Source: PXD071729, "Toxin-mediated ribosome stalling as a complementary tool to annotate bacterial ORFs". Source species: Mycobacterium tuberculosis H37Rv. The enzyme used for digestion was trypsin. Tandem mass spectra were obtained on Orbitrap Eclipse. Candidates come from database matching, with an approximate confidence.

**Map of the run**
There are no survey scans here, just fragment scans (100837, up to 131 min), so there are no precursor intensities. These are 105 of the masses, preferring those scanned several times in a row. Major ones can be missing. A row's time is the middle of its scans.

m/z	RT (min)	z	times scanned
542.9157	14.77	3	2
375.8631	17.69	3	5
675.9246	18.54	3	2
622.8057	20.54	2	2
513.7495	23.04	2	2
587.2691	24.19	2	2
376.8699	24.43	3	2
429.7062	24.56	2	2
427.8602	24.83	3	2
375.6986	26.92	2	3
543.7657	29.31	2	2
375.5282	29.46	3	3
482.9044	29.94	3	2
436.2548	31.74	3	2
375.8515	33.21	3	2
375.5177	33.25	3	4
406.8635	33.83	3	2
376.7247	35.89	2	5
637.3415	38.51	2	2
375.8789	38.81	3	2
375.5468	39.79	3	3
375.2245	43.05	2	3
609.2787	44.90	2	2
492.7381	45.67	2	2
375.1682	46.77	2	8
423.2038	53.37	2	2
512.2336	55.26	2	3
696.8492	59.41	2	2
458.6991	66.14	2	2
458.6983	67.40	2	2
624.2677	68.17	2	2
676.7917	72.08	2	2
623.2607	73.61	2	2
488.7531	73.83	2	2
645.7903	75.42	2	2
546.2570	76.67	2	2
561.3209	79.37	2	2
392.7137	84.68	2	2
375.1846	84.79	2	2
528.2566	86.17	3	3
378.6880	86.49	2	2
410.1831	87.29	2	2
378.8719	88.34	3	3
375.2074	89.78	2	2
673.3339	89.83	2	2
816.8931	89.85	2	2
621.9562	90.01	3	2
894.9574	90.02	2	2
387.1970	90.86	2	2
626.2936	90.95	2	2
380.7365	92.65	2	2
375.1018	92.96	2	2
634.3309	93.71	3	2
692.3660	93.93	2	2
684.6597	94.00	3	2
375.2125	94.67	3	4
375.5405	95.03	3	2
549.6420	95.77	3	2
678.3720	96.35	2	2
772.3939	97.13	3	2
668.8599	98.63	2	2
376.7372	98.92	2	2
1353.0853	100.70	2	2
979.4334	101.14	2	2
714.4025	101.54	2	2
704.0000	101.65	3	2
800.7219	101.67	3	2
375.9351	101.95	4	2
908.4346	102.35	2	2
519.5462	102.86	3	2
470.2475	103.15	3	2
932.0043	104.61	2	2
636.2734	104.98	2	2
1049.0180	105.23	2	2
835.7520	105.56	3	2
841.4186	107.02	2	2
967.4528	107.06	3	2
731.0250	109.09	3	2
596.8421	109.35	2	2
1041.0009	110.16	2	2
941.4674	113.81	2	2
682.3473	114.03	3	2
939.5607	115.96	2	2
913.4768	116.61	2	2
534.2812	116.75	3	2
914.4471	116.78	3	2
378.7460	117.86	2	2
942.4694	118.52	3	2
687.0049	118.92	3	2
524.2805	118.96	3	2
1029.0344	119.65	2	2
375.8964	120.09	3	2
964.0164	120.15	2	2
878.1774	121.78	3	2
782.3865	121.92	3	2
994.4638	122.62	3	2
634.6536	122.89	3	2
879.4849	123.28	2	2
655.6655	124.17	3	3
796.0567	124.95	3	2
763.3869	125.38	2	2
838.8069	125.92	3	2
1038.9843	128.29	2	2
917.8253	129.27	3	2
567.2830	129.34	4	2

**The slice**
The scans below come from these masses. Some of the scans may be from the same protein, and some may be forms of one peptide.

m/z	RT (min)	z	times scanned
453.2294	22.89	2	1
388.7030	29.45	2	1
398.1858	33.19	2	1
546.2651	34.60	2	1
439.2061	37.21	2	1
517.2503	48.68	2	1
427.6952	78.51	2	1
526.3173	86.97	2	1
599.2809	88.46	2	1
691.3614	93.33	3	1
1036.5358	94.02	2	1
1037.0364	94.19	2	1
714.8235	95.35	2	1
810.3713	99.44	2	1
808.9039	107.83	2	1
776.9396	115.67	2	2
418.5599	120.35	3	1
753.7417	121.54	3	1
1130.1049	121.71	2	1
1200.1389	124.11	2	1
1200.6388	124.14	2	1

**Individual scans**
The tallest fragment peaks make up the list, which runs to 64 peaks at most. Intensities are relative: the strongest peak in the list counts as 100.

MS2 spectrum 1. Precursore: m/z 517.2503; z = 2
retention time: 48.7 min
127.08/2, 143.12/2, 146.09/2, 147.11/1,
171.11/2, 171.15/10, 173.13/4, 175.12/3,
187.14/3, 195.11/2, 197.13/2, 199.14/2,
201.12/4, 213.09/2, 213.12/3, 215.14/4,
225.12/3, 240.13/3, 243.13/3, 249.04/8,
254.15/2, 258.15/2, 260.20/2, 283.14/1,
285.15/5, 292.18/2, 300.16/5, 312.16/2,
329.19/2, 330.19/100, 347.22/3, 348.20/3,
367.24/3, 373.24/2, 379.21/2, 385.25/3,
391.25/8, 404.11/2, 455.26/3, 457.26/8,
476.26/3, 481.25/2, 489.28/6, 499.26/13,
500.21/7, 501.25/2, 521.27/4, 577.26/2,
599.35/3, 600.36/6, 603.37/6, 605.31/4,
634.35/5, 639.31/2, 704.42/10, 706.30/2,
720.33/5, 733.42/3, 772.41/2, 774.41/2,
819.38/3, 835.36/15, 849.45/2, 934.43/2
Peak labels: 171.15 a2+, 175.12 y1+, 199.14 b2+, 312.16 y3-NH3+, 329.19 y3+, 476.26 y4+, 605.31 y5+, 720.33 y6+, 835.36 y7+, 934.43 y8+
Ranking:
1) VVDDEFPGR - very likely, 90%

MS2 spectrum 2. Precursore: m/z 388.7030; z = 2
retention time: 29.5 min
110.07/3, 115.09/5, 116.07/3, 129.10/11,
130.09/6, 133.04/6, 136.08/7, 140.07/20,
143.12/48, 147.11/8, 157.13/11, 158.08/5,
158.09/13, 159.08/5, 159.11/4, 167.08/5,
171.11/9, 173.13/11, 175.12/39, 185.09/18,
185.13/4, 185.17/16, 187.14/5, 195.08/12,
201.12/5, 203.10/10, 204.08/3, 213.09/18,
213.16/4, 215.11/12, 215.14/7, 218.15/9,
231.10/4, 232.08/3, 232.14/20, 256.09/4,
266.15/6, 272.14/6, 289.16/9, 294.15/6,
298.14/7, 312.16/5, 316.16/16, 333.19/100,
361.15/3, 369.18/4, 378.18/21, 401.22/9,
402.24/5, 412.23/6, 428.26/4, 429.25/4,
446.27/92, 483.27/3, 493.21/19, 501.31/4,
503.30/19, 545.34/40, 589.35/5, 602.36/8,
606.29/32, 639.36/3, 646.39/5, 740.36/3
Peak labels: 129.10 y1-H2O+, 130.09 y1-NH3+, 133.04 immonium C(cam), 143.12 a2+, 147.11 y1+, 171.11 b2+, 201.12 y2-NH3+, 218.15 y2+, 361.15 y3-NH3+, 378.18 y3+, 493.21 y4+, 606.29 y5+
Ranking:
1) AVLDC(cam)AK - near certain, 99%
Probable co-eluting peptide: ETVITGR/2 at m/z 388.22, with 175.12 y1+, 231.10 b2+, 232.14 y2+, 333.19 y3+, 446.27 y4+, 545.34 y5+, 646.39 y6+

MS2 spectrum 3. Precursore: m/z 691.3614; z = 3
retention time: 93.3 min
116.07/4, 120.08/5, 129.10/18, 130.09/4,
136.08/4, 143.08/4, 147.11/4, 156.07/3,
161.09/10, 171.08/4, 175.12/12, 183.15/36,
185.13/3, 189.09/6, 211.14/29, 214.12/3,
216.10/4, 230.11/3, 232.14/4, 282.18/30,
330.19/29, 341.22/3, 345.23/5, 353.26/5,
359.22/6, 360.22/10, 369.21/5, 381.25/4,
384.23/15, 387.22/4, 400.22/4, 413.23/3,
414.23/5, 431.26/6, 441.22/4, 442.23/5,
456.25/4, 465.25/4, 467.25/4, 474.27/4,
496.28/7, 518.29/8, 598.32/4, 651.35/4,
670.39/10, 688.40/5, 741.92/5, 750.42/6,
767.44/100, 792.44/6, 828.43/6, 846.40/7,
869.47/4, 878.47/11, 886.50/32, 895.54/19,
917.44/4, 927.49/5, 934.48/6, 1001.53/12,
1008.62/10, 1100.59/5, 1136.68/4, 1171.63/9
Peak labels: 161.09 a2+, 171.08 b2-H2O+, 175.12 y1+, 189.09 b2+, 345.23 y3+, 384.23 y7++, 400.22 int(GTQL), 474.27 y4+, 496.28 int(PVEAV), 670.39 y6+, 741.92 y14++, 750.42 y7-NH3+, 767.44 y7+, 792.44 y15++, 869.47 y17-H2O++, 878.47 y17++, 895.54 y8+, 1008.62 y9+, 1136.68 y10+
Ranking:
1) TSQGDTTSGTQLKPPVEAVR - near certain, 99%

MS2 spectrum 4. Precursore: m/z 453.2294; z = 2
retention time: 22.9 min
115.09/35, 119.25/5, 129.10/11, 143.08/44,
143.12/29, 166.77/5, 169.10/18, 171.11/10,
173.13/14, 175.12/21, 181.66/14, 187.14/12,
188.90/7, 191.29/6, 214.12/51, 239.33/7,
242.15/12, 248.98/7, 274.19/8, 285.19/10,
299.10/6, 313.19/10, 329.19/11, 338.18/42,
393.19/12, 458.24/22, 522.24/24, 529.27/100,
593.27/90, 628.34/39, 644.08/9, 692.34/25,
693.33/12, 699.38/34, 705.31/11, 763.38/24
Peak labels: 115.09 a2+, 143.08 b2+, 143.12 int(AV-CO), 171.11 int(AV), 175.12 y1+, 214.12 b3+, 242.15 int(AAV), 285.19 a4+, 313.19 b4+, 329.19 y3-CH4SO+, 393.19 y3+, 458.24 y4-CH4SO+, 522.24 y4+, 529.27 y5-CH4SO+, 593.27 y5+, 628.34 y6-CH4SO+, 692.34 y6+, 699.38 y7-CH4SO+, 763.38 y7+
Ranking:
1) AAAVAEAM(ox)R - near certain, 99%

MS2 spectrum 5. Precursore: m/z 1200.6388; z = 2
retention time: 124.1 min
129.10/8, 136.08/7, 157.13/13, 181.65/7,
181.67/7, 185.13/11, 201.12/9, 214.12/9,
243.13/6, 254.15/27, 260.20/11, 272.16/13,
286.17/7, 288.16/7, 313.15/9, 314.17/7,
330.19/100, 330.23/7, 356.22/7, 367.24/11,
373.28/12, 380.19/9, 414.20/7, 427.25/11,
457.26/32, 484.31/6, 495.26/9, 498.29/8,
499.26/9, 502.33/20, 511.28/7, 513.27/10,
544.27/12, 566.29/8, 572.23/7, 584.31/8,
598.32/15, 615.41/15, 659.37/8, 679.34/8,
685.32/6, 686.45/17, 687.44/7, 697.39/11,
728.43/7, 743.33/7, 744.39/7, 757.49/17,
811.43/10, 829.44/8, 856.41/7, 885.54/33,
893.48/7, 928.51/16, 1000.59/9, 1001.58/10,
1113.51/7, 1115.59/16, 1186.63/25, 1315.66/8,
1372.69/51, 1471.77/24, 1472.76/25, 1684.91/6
Peak labels: 129.10 y1-H2O+, 157.13 a2+, 185.13 b2+, 201.12 int(LS), 214.12 int(VN), 243.13 int(LE), 254.15 b3-H2O+, 260.20 y2+, 272.16 b3+, 288.16 int(SLS), 314.17 int(ALE), 356.22 int(LEL), 367.24 b4-H2O+, 373.28 y3+, 427.25 int(ALEL), 484.31 y4-H2O+, 502.33 y4+, 511.28 b6-H2O+, 598.32 b7-H2O+, 615.41 y5+, 686.45 y6+, 697.39 b8-H2O+, 757.49 y7+, 811.43 b9-H2O+, 829.44 b9+, 885.54 y9+, 928.51 b10+, 1000.59 y10+, 1001.58 y10+ 13C, 1115.59 y11+, 1186.63 y12+, 1315.66 y13+, 1372.69 y14+, 1471.77 y15+, 1472.76 y15+ 13C, 1684.91 y17+
Ranking:
1) ALSLSGSVNVVGEADDGAAALELIK isolated at M+1 - near certain, 99%

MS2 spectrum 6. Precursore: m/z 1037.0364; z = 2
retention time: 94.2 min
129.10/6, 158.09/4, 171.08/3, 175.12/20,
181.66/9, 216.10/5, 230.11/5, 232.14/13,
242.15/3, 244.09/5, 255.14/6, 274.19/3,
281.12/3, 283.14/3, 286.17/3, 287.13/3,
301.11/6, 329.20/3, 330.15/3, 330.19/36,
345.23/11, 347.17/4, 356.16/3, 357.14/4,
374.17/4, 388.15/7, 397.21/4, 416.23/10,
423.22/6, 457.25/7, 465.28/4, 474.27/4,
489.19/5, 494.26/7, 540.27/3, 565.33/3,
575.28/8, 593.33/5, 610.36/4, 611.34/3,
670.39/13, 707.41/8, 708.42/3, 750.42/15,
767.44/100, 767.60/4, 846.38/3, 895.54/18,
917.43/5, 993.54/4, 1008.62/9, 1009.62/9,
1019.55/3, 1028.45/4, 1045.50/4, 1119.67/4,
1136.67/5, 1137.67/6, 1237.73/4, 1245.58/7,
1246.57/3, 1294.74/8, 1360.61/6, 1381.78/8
Peak labels: 158.09 y1-NH3+, 171.08 b2-H2O+, 175.12 y1+, 216.10 int(SQ), 230.11 int(TQ), 242.15 int(QL), 274.19 y2+, 287.13 int(GTQ), 301.11 int(QGD), 345.23 y3+, 356.16 b4-H2O+, 357.14 b4-NH3+, 374.17 b4+, 388.15 int(SQGD), 397.21 int(PVEA), 423.22 int(PPVE), 474.27 y4+, 489.19 b5+, 494.26 int(PPVEA), 593.33 int(PPVEAV), 610.36 y11-H2O++, 670.39 y6+, 750.42 y7-NH3+, 767.44 y7+, 895.54 y8+, 1008.62 y9+, 1009.62 y9+ 13C, 1119.67 y10-NH3+, 1136.67 y10+, 1137.67 y10+ 13C, 1237.73 y11+, 1294.74 y12+, 1381.78 y13+
Ranking:
1) TSQGDTTSGTQLKPPVEAVR isolated at M+1 - near certain, 99%

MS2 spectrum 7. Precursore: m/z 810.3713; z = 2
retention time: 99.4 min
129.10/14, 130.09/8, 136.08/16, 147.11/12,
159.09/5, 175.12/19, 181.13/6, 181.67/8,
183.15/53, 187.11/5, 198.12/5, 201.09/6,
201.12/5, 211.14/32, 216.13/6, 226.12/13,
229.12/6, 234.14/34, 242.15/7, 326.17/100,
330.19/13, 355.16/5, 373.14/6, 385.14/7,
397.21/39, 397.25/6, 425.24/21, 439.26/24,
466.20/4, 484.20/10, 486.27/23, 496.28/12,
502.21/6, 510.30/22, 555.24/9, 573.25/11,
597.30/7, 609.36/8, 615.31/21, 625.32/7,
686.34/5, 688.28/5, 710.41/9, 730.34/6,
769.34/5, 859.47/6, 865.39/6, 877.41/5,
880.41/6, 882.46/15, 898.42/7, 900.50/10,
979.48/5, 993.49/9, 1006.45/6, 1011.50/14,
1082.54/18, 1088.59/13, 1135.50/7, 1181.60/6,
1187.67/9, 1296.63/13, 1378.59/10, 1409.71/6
Peak labels: 159.09 immonium W, 175.12 y1+, 242.15 b2+, 486.27 y4+, 597.30 y5-H2O+, 615.31 y5+, 730.34 y6+, 877.41 y7+, 1006.45 y8+, 1135.50 y9+, 1378.59 y11+
Ranking:
1) IQGWEEFDEPVDR - very likely, 90%
Probable co-eluting peptide: IPLDVAEGDTVIYSK/2 at m/z 810.43, with 147.11 y1+, 211.14 b2+, 234.14 y2+, 397.21 y3+, 439.26 b4+, 609.36 b6+, 710.41 y6+, 882.46 y8+, 1011.50 b10+, 1082.54 y10+, 1181.60 y11+, 1296.63 y12+, 1409.71 y13+

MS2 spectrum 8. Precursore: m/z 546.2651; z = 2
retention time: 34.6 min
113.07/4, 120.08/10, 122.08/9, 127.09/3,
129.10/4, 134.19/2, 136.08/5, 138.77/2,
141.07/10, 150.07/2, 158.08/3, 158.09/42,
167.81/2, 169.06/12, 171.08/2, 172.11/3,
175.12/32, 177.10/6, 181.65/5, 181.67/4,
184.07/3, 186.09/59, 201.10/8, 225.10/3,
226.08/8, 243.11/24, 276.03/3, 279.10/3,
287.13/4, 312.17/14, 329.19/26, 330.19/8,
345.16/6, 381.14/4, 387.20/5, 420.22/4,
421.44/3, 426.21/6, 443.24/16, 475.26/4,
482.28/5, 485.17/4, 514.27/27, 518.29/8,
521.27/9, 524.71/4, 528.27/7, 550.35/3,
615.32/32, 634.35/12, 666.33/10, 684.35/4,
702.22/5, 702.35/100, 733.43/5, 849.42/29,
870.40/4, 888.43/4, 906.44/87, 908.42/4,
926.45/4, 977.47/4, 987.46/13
Peak labels: 120.08 immonium F, 158.09 a2+, 169.06 b2-NH3+, 175.12 y1+, 186.09 b2+, 225.10 b3-H2O+, 226.08 b3-NH3+, 243.11 b3+, 287.13 int(TAN), 312.17 y3-NH3+, 329.19 y3+, 426.21 y4-NH3+, 443.24 y4+, 514.27 y5+, 615.32 y6+, 684.35 y7-H2O+, 702.35 y7+, 849.42 y8+, 888.43 y9-H2O+, 906.44 y9+, 977.47 y10+
Ranking:
1) NAGFSTANPGR - near certain, 99%

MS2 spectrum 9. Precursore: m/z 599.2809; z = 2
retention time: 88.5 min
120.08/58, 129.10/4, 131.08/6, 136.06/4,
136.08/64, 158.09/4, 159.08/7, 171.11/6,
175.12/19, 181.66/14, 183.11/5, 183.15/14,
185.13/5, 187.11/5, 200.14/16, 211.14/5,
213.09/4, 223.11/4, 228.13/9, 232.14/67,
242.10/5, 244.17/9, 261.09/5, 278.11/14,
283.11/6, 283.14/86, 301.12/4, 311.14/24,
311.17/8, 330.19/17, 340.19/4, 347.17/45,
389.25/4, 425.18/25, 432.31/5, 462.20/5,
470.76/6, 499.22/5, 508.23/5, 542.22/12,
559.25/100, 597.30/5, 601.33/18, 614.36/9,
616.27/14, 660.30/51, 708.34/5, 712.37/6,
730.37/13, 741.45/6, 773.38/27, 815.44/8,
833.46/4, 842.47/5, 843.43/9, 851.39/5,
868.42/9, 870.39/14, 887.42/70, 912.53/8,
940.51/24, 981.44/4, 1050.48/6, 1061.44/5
Peak labels: 120.08 immonium F, 136.08 immonium Y, 158.09 y1-NH3+, 175.12 y1+, 200.14 int(NL-CO), 213.09 int(PD), 228.13 int(NL), 232.14 y2+, 278.11 int(YN), 283.14 a2+, 311.14 b2+, 347.17 y3+, 425.18 b3+, 462.20 y4+, 542.22 y5-NH3+, 559.25 y5+, 660.30 y6+, 773.38 y7+, 851.39 b7+, 870.39 y8-NH3+, 887.42 y8+, 1050.48 y9+
Ranking:
1) FYNLTPDDGR - near certain, 99%
Probable co-eluting peptide: SAVPIEPDTIR/2 at m/z 599.33, with 159.08 b2+, 389.25 y3+, 601.33 y5+, 730.37 y6+, 940.51 y8+

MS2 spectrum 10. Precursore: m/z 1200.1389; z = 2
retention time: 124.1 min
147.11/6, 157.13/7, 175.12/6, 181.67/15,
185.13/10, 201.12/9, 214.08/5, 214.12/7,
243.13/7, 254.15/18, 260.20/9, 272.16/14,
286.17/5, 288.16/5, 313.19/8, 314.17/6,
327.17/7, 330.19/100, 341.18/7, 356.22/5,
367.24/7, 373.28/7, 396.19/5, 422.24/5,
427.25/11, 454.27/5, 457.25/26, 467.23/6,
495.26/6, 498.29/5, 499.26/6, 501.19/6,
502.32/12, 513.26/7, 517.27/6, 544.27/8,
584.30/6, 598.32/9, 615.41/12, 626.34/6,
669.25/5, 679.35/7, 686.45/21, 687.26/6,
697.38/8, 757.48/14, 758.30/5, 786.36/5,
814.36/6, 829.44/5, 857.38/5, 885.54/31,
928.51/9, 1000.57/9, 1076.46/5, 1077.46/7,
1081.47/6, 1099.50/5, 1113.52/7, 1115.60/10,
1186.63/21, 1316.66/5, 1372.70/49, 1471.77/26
Peak labels: 147.11 y1+, 157.13 a2+, 185.13 b2+, 201.12 int(LS), 214.12 int(VN), 243.13 int(LE), 254.15 b3-H2O+, 260.20 y2+, 272.16 b3+, 288.16 int(SLS), 313.19 int(VNV), 314.17 int(ALE), 356.22 int(LEL), 367.24 b4-H2O+, 373.28 y3+, 454.27 b5-H2O+, 502.32 y4+, 598.32 b7-H2O+, 615.41 y5+, 686.45 y6+, 697.38 b8-H2O+, 757.48 y7+, 829.44 b9+, 885.54 y9+, 928.51 b10+, 1000.57 y10+, 1115.60 y11+, 1186.63 y12+, 1372.70 y14+, 1471.77 y15+
Ranking:
1) ALSLSGSVNVVGEADDGAAALELIK - near certain, 99%

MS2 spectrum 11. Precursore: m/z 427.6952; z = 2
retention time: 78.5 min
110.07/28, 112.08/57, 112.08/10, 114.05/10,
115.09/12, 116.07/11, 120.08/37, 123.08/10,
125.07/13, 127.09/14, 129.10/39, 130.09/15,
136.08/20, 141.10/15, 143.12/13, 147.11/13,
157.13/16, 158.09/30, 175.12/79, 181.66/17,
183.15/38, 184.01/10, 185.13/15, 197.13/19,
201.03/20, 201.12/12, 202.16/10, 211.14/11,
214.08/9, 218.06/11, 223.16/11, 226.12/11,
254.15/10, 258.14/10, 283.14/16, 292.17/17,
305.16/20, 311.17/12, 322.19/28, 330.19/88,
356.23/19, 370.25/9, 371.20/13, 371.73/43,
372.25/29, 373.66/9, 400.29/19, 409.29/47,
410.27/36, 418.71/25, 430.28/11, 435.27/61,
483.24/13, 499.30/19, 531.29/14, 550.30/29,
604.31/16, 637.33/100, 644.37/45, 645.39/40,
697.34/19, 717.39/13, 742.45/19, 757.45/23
Peak labels: 120.08 immonium F, 158.09 y1-NH3+, 175.12 y1+, 218.06 b2+, 305.16 y2-NH3+, 322.19 y2+, 435.27 y3+, 550.30 y4+, 637.33 y5+
Ranking:
1) GC(cam)SDLFR - near certain, 99%

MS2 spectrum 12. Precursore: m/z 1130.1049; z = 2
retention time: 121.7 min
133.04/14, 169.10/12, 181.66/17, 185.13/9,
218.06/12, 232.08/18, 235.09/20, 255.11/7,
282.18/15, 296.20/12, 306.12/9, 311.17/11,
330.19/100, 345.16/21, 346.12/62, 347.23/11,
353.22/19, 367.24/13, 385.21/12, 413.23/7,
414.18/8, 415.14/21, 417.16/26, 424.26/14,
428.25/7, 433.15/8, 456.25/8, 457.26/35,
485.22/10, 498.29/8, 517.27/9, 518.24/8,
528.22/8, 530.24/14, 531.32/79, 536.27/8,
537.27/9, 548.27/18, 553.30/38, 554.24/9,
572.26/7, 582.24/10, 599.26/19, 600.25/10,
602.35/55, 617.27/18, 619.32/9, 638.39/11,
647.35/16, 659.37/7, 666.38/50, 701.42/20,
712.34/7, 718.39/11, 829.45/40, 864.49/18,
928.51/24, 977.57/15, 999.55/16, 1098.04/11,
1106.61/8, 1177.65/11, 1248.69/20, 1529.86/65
Peak labels: 133.04 immonium C(cam), 185.13 b2+, 282.18 int(IPA), 345.16 b3+, 346.12 int(C(cam)GQ), 347.23 y3+, 353.22 int(PAIA), 385.21 int(IAAE), 417.16 int(AC(cam)GQ), 424.26 int(PAIAA), 433.15 int(C(cam)GQS), 530.24 b5+, 531.32 y5+, 553.30 int(PAIAAE), 599.26 b6-H2O+, 600.25 b6-NH3+, 602.35 y6+, 617.27 b6+, 701.42 y7+, 712.34 b7-H2O+, 864.49 y8+, 977.57 y9+, 1106.61 y10+, 1177.65 y11+, 1248.69 y12+, 1529.86 y15+
Ranking:
1) IAC(cam)GQSIPAIAAELYVAPSTVK - near certain, 99%

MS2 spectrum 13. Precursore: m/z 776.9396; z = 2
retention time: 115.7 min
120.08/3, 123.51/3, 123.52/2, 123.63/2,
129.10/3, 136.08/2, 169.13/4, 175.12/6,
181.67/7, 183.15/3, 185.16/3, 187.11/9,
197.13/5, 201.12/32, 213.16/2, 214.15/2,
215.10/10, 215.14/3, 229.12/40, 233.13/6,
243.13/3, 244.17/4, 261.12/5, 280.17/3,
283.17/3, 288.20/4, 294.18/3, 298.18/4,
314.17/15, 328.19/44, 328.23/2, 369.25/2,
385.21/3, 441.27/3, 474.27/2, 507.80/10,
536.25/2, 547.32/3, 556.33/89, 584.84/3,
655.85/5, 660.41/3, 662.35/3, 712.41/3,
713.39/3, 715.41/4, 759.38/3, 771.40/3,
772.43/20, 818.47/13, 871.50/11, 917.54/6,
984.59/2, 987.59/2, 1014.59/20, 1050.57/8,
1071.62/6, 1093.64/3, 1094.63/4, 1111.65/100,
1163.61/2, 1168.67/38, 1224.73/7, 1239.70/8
Peak labels: 175.12 y1+, 187.11 a2+, 215.10 b2+, 280.17 int(PSL-H2O), 288.20 y2+, 298.18 int(PSL), 314.17 b3+, 385.21 b4+, 474.27 y4+, 584.84 y12++, 715.41 y7+, 772.43 y8+, 871.50 y9+, 984.59 y10+, 1071.62 y11+, 1168.67 y12+, 1239.70 y13+
Ranking:
1) DVVAPSLVGGLAGEIR - near certain, 98%
Probable co-eluting peptide: DIVLPPVGTATTLVR/2 at m/z 776.46, with 229.12 b2+, 328.19 b3+, 441.27 b4+, 818.47 y8+, 917.54 y9+, 1014.59 y10+, 1111.65 y11+, 1224.73 y12+

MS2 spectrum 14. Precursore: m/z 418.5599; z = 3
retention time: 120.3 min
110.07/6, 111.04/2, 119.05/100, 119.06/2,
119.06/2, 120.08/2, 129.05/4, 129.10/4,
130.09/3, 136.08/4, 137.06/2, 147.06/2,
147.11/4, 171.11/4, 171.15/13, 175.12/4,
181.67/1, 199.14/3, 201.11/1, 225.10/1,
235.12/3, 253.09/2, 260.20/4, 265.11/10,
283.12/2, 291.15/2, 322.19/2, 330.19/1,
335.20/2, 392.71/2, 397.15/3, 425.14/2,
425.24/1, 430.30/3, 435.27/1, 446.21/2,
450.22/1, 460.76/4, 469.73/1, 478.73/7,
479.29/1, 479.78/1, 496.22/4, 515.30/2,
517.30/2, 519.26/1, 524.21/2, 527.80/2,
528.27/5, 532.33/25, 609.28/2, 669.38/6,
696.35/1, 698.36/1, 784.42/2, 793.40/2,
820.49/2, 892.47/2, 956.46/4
Peak labels: 110.07 immonium H, 120.08 immonium F, 171.15 a2+, 175.12 y1+, 199.14 b2+, 322.19 y2+, 335.20 y5++, 392.71 y6++, 425.14 int(GDDH), 435.27 y3+, 450.22 y7++, 469.73 y8-H2O++, 478.73 y8++, 515.30 y4-NH3+, 519.26 y9-H2O++, 528.27 y9++, 532.33 y4+, 669.38 y5+, 956.46 y8+
Ranking:
1) VVVGDDHPLFR - near certain, 99%

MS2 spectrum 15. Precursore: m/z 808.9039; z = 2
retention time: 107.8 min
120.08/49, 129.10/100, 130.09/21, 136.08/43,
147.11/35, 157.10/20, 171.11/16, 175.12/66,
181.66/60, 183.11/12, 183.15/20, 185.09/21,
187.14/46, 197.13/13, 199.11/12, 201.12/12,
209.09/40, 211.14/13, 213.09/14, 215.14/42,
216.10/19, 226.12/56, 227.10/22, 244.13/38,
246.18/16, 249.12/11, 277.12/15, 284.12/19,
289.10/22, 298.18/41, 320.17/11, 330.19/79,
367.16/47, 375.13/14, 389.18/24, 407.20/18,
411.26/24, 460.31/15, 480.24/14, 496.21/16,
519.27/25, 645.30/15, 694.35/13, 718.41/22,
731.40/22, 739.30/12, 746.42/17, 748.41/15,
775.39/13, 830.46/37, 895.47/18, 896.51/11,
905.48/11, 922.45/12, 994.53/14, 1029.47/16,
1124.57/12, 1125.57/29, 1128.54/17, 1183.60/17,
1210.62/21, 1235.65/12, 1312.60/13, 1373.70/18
Peak labels: 120.08 immonium F, 129.10 y1-H2O+, 130.09 y1-NH3+, 136.08 immonium Y, 147.11 y1+, 226.12 b2-H2O+, 227.10 b2-NH3+, 244.13 b2+, 246.18 y2+, 375.13 int(DVC(cam)), 389.18 b3-H2O+, 407.20 b3+, 460.31 y4+, 718.41 y6-NH3+, 895.47 y7+, 994.53 y8+, 1210.62 y10+, 1373.70 y11+
Ranking:
1) DKYTDVC(cam)QFTLVK - near certain, 99%

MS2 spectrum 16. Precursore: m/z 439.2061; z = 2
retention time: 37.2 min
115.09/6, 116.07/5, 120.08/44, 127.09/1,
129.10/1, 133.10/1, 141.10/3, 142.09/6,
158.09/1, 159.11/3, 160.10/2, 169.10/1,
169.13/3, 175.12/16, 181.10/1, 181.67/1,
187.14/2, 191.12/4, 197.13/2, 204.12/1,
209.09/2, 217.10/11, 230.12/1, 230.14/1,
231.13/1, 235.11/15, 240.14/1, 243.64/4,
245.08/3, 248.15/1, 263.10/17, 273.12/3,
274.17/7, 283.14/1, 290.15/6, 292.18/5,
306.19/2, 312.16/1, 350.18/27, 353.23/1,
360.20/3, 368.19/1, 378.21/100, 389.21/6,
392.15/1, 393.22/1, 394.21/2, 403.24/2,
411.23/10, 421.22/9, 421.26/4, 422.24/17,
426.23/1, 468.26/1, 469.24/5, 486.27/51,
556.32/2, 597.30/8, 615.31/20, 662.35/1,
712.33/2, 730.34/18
Relative to scan 7, this peptide measures about 742.33 Da lighter. Recurring here: scan 7's y1+, y4+, y5+ and y6+.
Peak labels: 120.08 immonium F, 158.09 y1-NH3+, 169.13 int(PV-CO), 175.12 y1+, 197.13 int(PV), 235.11 a2+, 243.64 y4++, 245.08 int(DE), 263.10 b2+, 273.12 y2-NH3+, 290.15 y2+, 312.16 int(PVD), 389.21 y3+, 392.15 b3+, 468.26 y4-H2O+, 469.24 y4-NH3+, 486.27 y4+, 597.30 y5-H2O+, 615.31 y5+, 712.33 y6-H2O+, 730.34 y6+
Ranking:
1) FDEPVDR - near certain, 99%

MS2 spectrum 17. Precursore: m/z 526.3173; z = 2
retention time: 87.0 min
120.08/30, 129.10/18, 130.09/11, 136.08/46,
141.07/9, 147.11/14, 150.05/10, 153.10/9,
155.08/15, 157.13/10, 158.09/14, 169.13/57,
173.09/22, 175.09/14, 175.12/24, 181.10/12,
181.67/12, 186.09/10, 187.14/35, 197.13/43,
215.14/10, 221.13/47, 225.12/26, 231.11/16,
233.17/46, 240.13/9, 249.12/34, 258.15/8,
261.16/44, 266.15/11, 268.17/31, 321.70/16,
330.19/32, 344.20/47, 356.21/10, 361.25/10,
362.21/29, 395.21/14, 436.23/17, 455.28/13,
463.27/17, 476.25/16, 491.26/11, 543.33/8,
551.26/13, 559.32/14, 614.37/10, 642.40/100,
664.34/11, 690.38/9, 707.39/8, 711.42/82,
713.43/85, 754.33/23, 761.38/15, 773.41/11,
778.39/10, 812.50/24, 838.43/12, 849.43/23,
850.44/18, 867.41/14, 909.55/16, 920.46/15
Peak labels: 158.09 y1-NH3+, 175.12 y1+, 240.13 b3+, 268.17 int(APV), 321.70 y6++, 455.28 y9++, 642.40 y6+, 713.43 y7+, 812.50 y8+, 909.55 y9+
Ranking:
1) AAPVAPVLSAR - near certain, 99%

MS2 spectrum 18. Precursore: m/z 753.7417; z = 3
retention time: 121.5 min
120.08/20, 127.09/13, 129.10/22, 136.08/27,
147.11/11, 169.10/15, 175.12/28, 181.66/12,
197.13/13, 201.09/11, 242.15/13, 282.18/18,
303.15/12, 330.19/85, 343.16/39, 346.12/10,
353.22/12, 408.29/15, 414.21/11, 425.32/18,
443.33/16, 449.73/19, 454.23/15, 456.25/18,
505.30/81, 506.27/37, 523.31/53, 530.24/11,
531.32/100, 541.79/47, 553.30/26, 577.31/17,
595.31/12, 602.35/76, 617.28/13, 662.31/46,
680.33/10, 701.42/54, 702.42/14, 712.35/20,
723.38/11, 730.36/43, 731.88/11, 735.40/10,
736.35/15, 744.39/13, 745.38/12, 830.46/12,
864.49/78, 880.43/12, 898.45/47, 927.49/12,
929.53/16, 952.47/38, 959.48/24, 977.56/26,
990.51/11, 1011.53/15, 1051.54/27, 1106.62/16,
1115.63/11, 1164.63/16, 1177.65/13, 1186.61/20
Same neutral mass as scan 12, at another charge and at about the same time. The peaks in common include scan 12's b6+, y5+, y6+, y7+, y8+, y9+, y10+ and y11+.
Peak labels: 129.10 y1-H2O+, 136.08 immonium Y, 147.11 y1+, 282.18 int(IPA), 346.12 int(C(cam)GQ), 353.22 int(PAIA), 530.24 b5+, 531.32 y5+, 553.30 int(PAIAAE), 602.35 y6+, 617.28 b6+, 701.42 y7+, 712.35 b7-H2O+, 730.36 b7+, 864.49 y8+, 880.43 b9-H2O+, 898.45 b9+, 929.53 y18++, 977.56 y9+, 1011.53 b10+, 1106.62 y10+, 1177.65 y11+
Ranking:
1) IAC(cam)GQSIPAIAAELYVAPSTVK - near certain, 99%

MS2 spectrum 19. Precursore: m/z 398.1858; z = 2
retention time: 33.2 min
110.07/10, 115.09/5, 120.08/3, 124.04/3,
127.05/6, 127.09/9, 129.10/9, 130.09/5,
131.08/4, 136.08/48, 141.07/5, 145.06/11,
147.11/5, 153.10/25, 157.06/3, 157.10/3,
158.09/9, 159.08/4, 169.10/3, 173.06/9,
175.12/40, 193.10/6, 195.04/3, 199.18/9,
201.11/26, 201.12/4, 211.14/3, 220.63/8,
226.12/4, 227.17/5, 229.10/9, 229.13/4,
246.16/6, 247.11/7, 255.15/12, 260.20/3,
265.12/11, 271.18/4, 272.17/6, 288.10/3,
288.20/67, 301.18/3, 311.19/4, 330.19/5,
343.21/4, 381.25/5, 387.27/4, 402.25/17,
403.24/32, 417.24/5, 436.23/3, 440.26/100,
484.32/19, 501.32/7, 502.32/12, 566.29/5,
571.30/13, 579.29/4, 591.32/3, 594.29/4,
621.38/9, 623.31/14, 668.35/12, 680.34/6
Peak labels: 136.08 immonium Y, 145.06 a2+, 158.09 y1-NH3+, 173.06 b2+, 175.12 y1+, 271.18 y2-NH3+, 288.20 y2+, 566.29 y4+, 623.31 y5+, 680.34 y6+
Ranking:
1) DGGYDIR - near certain, 99%

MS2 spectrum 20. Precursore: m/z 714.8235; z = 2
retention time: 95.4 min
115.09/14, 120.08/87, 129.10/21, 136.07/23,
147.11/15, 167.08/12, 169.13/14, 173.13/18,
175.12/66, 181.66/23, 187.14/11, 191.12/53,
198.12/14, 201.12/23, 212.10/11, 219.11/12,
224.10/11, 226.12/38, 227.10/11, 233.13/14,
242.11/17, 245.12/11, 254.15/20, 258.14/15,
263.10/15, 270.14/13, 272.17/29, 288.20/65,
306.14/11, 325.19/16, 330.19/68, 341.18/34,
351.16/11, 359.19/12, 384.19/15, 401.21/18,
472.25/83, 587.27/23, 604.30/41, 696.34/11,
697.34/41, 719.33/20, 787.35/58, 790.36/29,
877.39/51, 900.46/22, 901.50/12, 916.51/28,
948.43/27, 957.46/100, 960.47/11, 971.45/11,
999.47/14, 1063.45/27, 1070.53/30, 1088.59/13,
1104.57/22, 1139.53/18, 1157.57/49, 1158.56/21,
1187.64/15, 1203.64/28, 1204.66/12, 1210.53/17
Peak labels: 120.08 immonium F, 175.12 y1+, 191.12 a2+, 219.11 b2+, 288.20 y2+, 351.16 y7-H2O++, 587.27 y6-NH3+, 604.30 y6+, 719.33 y7+, 790.36 y8+, 877.39 y9+, 948.43 y10+, 1063.45 y11+, 1210.53 y12+
Ranking:
1) AFFDASADGSGDLR - near certain, 99%
Probable co-eluting peptide: ASISLGLAEDAPER/2 at m/z 714.87, with 359.19 b4+, 401.21 y3+, 472.25 y4+, 787.35 y7+, 957.46 y9+, 1070.53 y10+, 1157.57 y11+

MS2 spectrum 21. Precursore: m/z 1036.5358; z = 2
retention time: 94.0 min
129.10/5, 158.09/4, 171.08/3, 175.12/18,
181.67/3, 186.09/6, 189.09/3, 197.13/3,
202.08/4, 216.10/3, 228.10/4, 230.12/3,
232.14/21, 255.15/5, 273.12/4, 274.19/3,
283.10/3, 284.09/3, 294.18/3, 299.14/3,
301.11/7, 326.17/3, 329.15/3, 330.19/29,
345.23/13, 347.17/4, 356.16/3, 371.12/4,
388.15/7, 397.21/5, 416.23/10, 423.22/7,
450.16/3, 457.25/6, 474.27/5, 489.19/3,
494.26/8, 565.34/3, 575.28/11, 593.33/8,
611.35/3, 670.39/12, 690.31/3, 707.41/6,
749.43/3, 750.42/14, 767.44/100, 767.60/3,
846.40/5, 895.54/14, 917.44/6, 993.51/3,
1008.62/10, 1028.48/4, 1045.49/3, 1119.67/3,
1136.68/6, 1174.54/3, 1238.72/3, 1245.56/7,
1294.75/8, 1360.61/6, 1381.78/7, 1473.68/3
Same neutral mass as scan 3, at another charge. Shared peaks include scan 3's y1+, y3+, y4+, y6+, y7+, y8+, y9+ and y10+.
Peak labels: 158.09 y1-NH3+, 171.08 b2-H2O+, 175.12 y1+, 186.09 int(QG), 189.09 b2+, 197.13 int(PV), 216.10 int(SQ), 230.12 int(TQ), 273.12 int(SQG), 274.19 y2+, 294.18 int(PPV), 299.14 b3-H2O+, 301.11 int(QGD), 326.17 int(PVE), 345.23 y3+, 356.16 b4-H2O+, 388.15 int(SQGD), 397.21 int(PVEA), 423.22 int(PPVE), 474.27 y4+, 489.19 b5+, 494.26 int(PPVEA), 593.33 int(PPVEAV), 670.39 y6+, 749.43 y7-H2O+, 750.42 y7-NH3+, 767.44 y7+, 895.54 y8+, 1008.62 y9+, 1136.68 y10+, 1294.75 y12+, 1381.78 y13+
Ranking:
1) TSQGDTTSGTQLKPPVEAVR - near certain, 99%
Probable co-eluting peptide: VSNADLLDAEQAGVDVEDGR/2 at m/z 1036.99, with 232.14 y2+, 347.17 y3+, 575.28 y5+, 846.40 y8+, 917.44 y9+, 1045.49 y10+, 1174.54 y11+, 1473.68 y14+

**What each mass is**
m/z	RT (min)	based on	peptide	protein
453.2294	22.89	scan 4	AAAVAEAM(ox)R	narL
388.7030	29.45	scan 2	AVLDC(cam)AK	narL
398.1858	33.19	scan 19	DGGYDIR	treS
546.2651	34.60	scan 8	NAGFSTANPGR	treS
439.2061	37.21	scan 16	FDEPVDR	cmaA2 (or a close relative)
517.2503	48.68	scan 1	VVDDEFPGR	treS
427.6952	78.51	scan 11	GC(cam)SDLFR	cmaA2
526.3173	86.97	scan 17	AAPVAPVLSAR	narL
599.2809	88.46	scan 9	FYNLTPDDGR	cmaA2
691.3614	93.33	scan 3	TSQGDTTSGTQLKPPVEAVR	cmaA2
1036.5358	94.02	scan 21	TSQGDTTSGTQLKPPVEAVR	cmaA2
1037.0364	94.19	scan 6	TSQGDTTSGTQLKPPVEAVR isolated at M+1	cmaA2
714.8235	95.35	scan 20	AFFDASADGSGDLR	treS
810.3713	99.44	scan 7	IQGWEEFDEPVDR	cmaA2
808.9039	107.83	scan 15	DKYTDVC(cam)QFTLVK	cmaA2
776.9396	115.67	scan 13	DVVAPSLVGGLAGEIR	narL
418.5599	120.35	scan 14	VVVGDDHPLFR	narL
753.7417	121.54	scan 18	IAC(cam)GQSIPAIAAELYVAPSTVK	narL
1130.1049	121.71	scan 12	IAC(cam)GQSIPAIAAELYVAPSTVK	narL
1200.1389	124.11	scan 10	ALSLSGSVNVVGEADDGAAALELIK	narL
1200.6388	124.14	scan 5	ALSLSGSVNVVGEADDGAAALELIK isolated at M+1	narL

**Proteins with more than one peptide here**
- Scans 1, 8, 19 and 20: 4 peptides of Trehalose synthase/amylase TreS (treS, P9WQ19). These scans cover residues 56-69, 98-104, 267-275 and 443-453 of its 601 residues.
- Scans 2, 4, 5, 10, 12, 13, 14, 17 and 18: 7 peptides of Probable transcriptional regulatory protein NarL (narL, P9WGM5). These scans cover residues 11-21, 27-51, 121-127, 130-145, 148-158, 166-187 and 203-211 of its 216 residues.
- Scans 3, 6, 7, 9, 11, 15, 16 and 21: 6 peptides of Cyclopropane mycolic acid synthase 2 (cmaA2, P9WPB5). These scans cover residues 2-21, 128-140, 169-178 and 283-302 of its 302 residues. 1 of the peptides could also come from a close relative.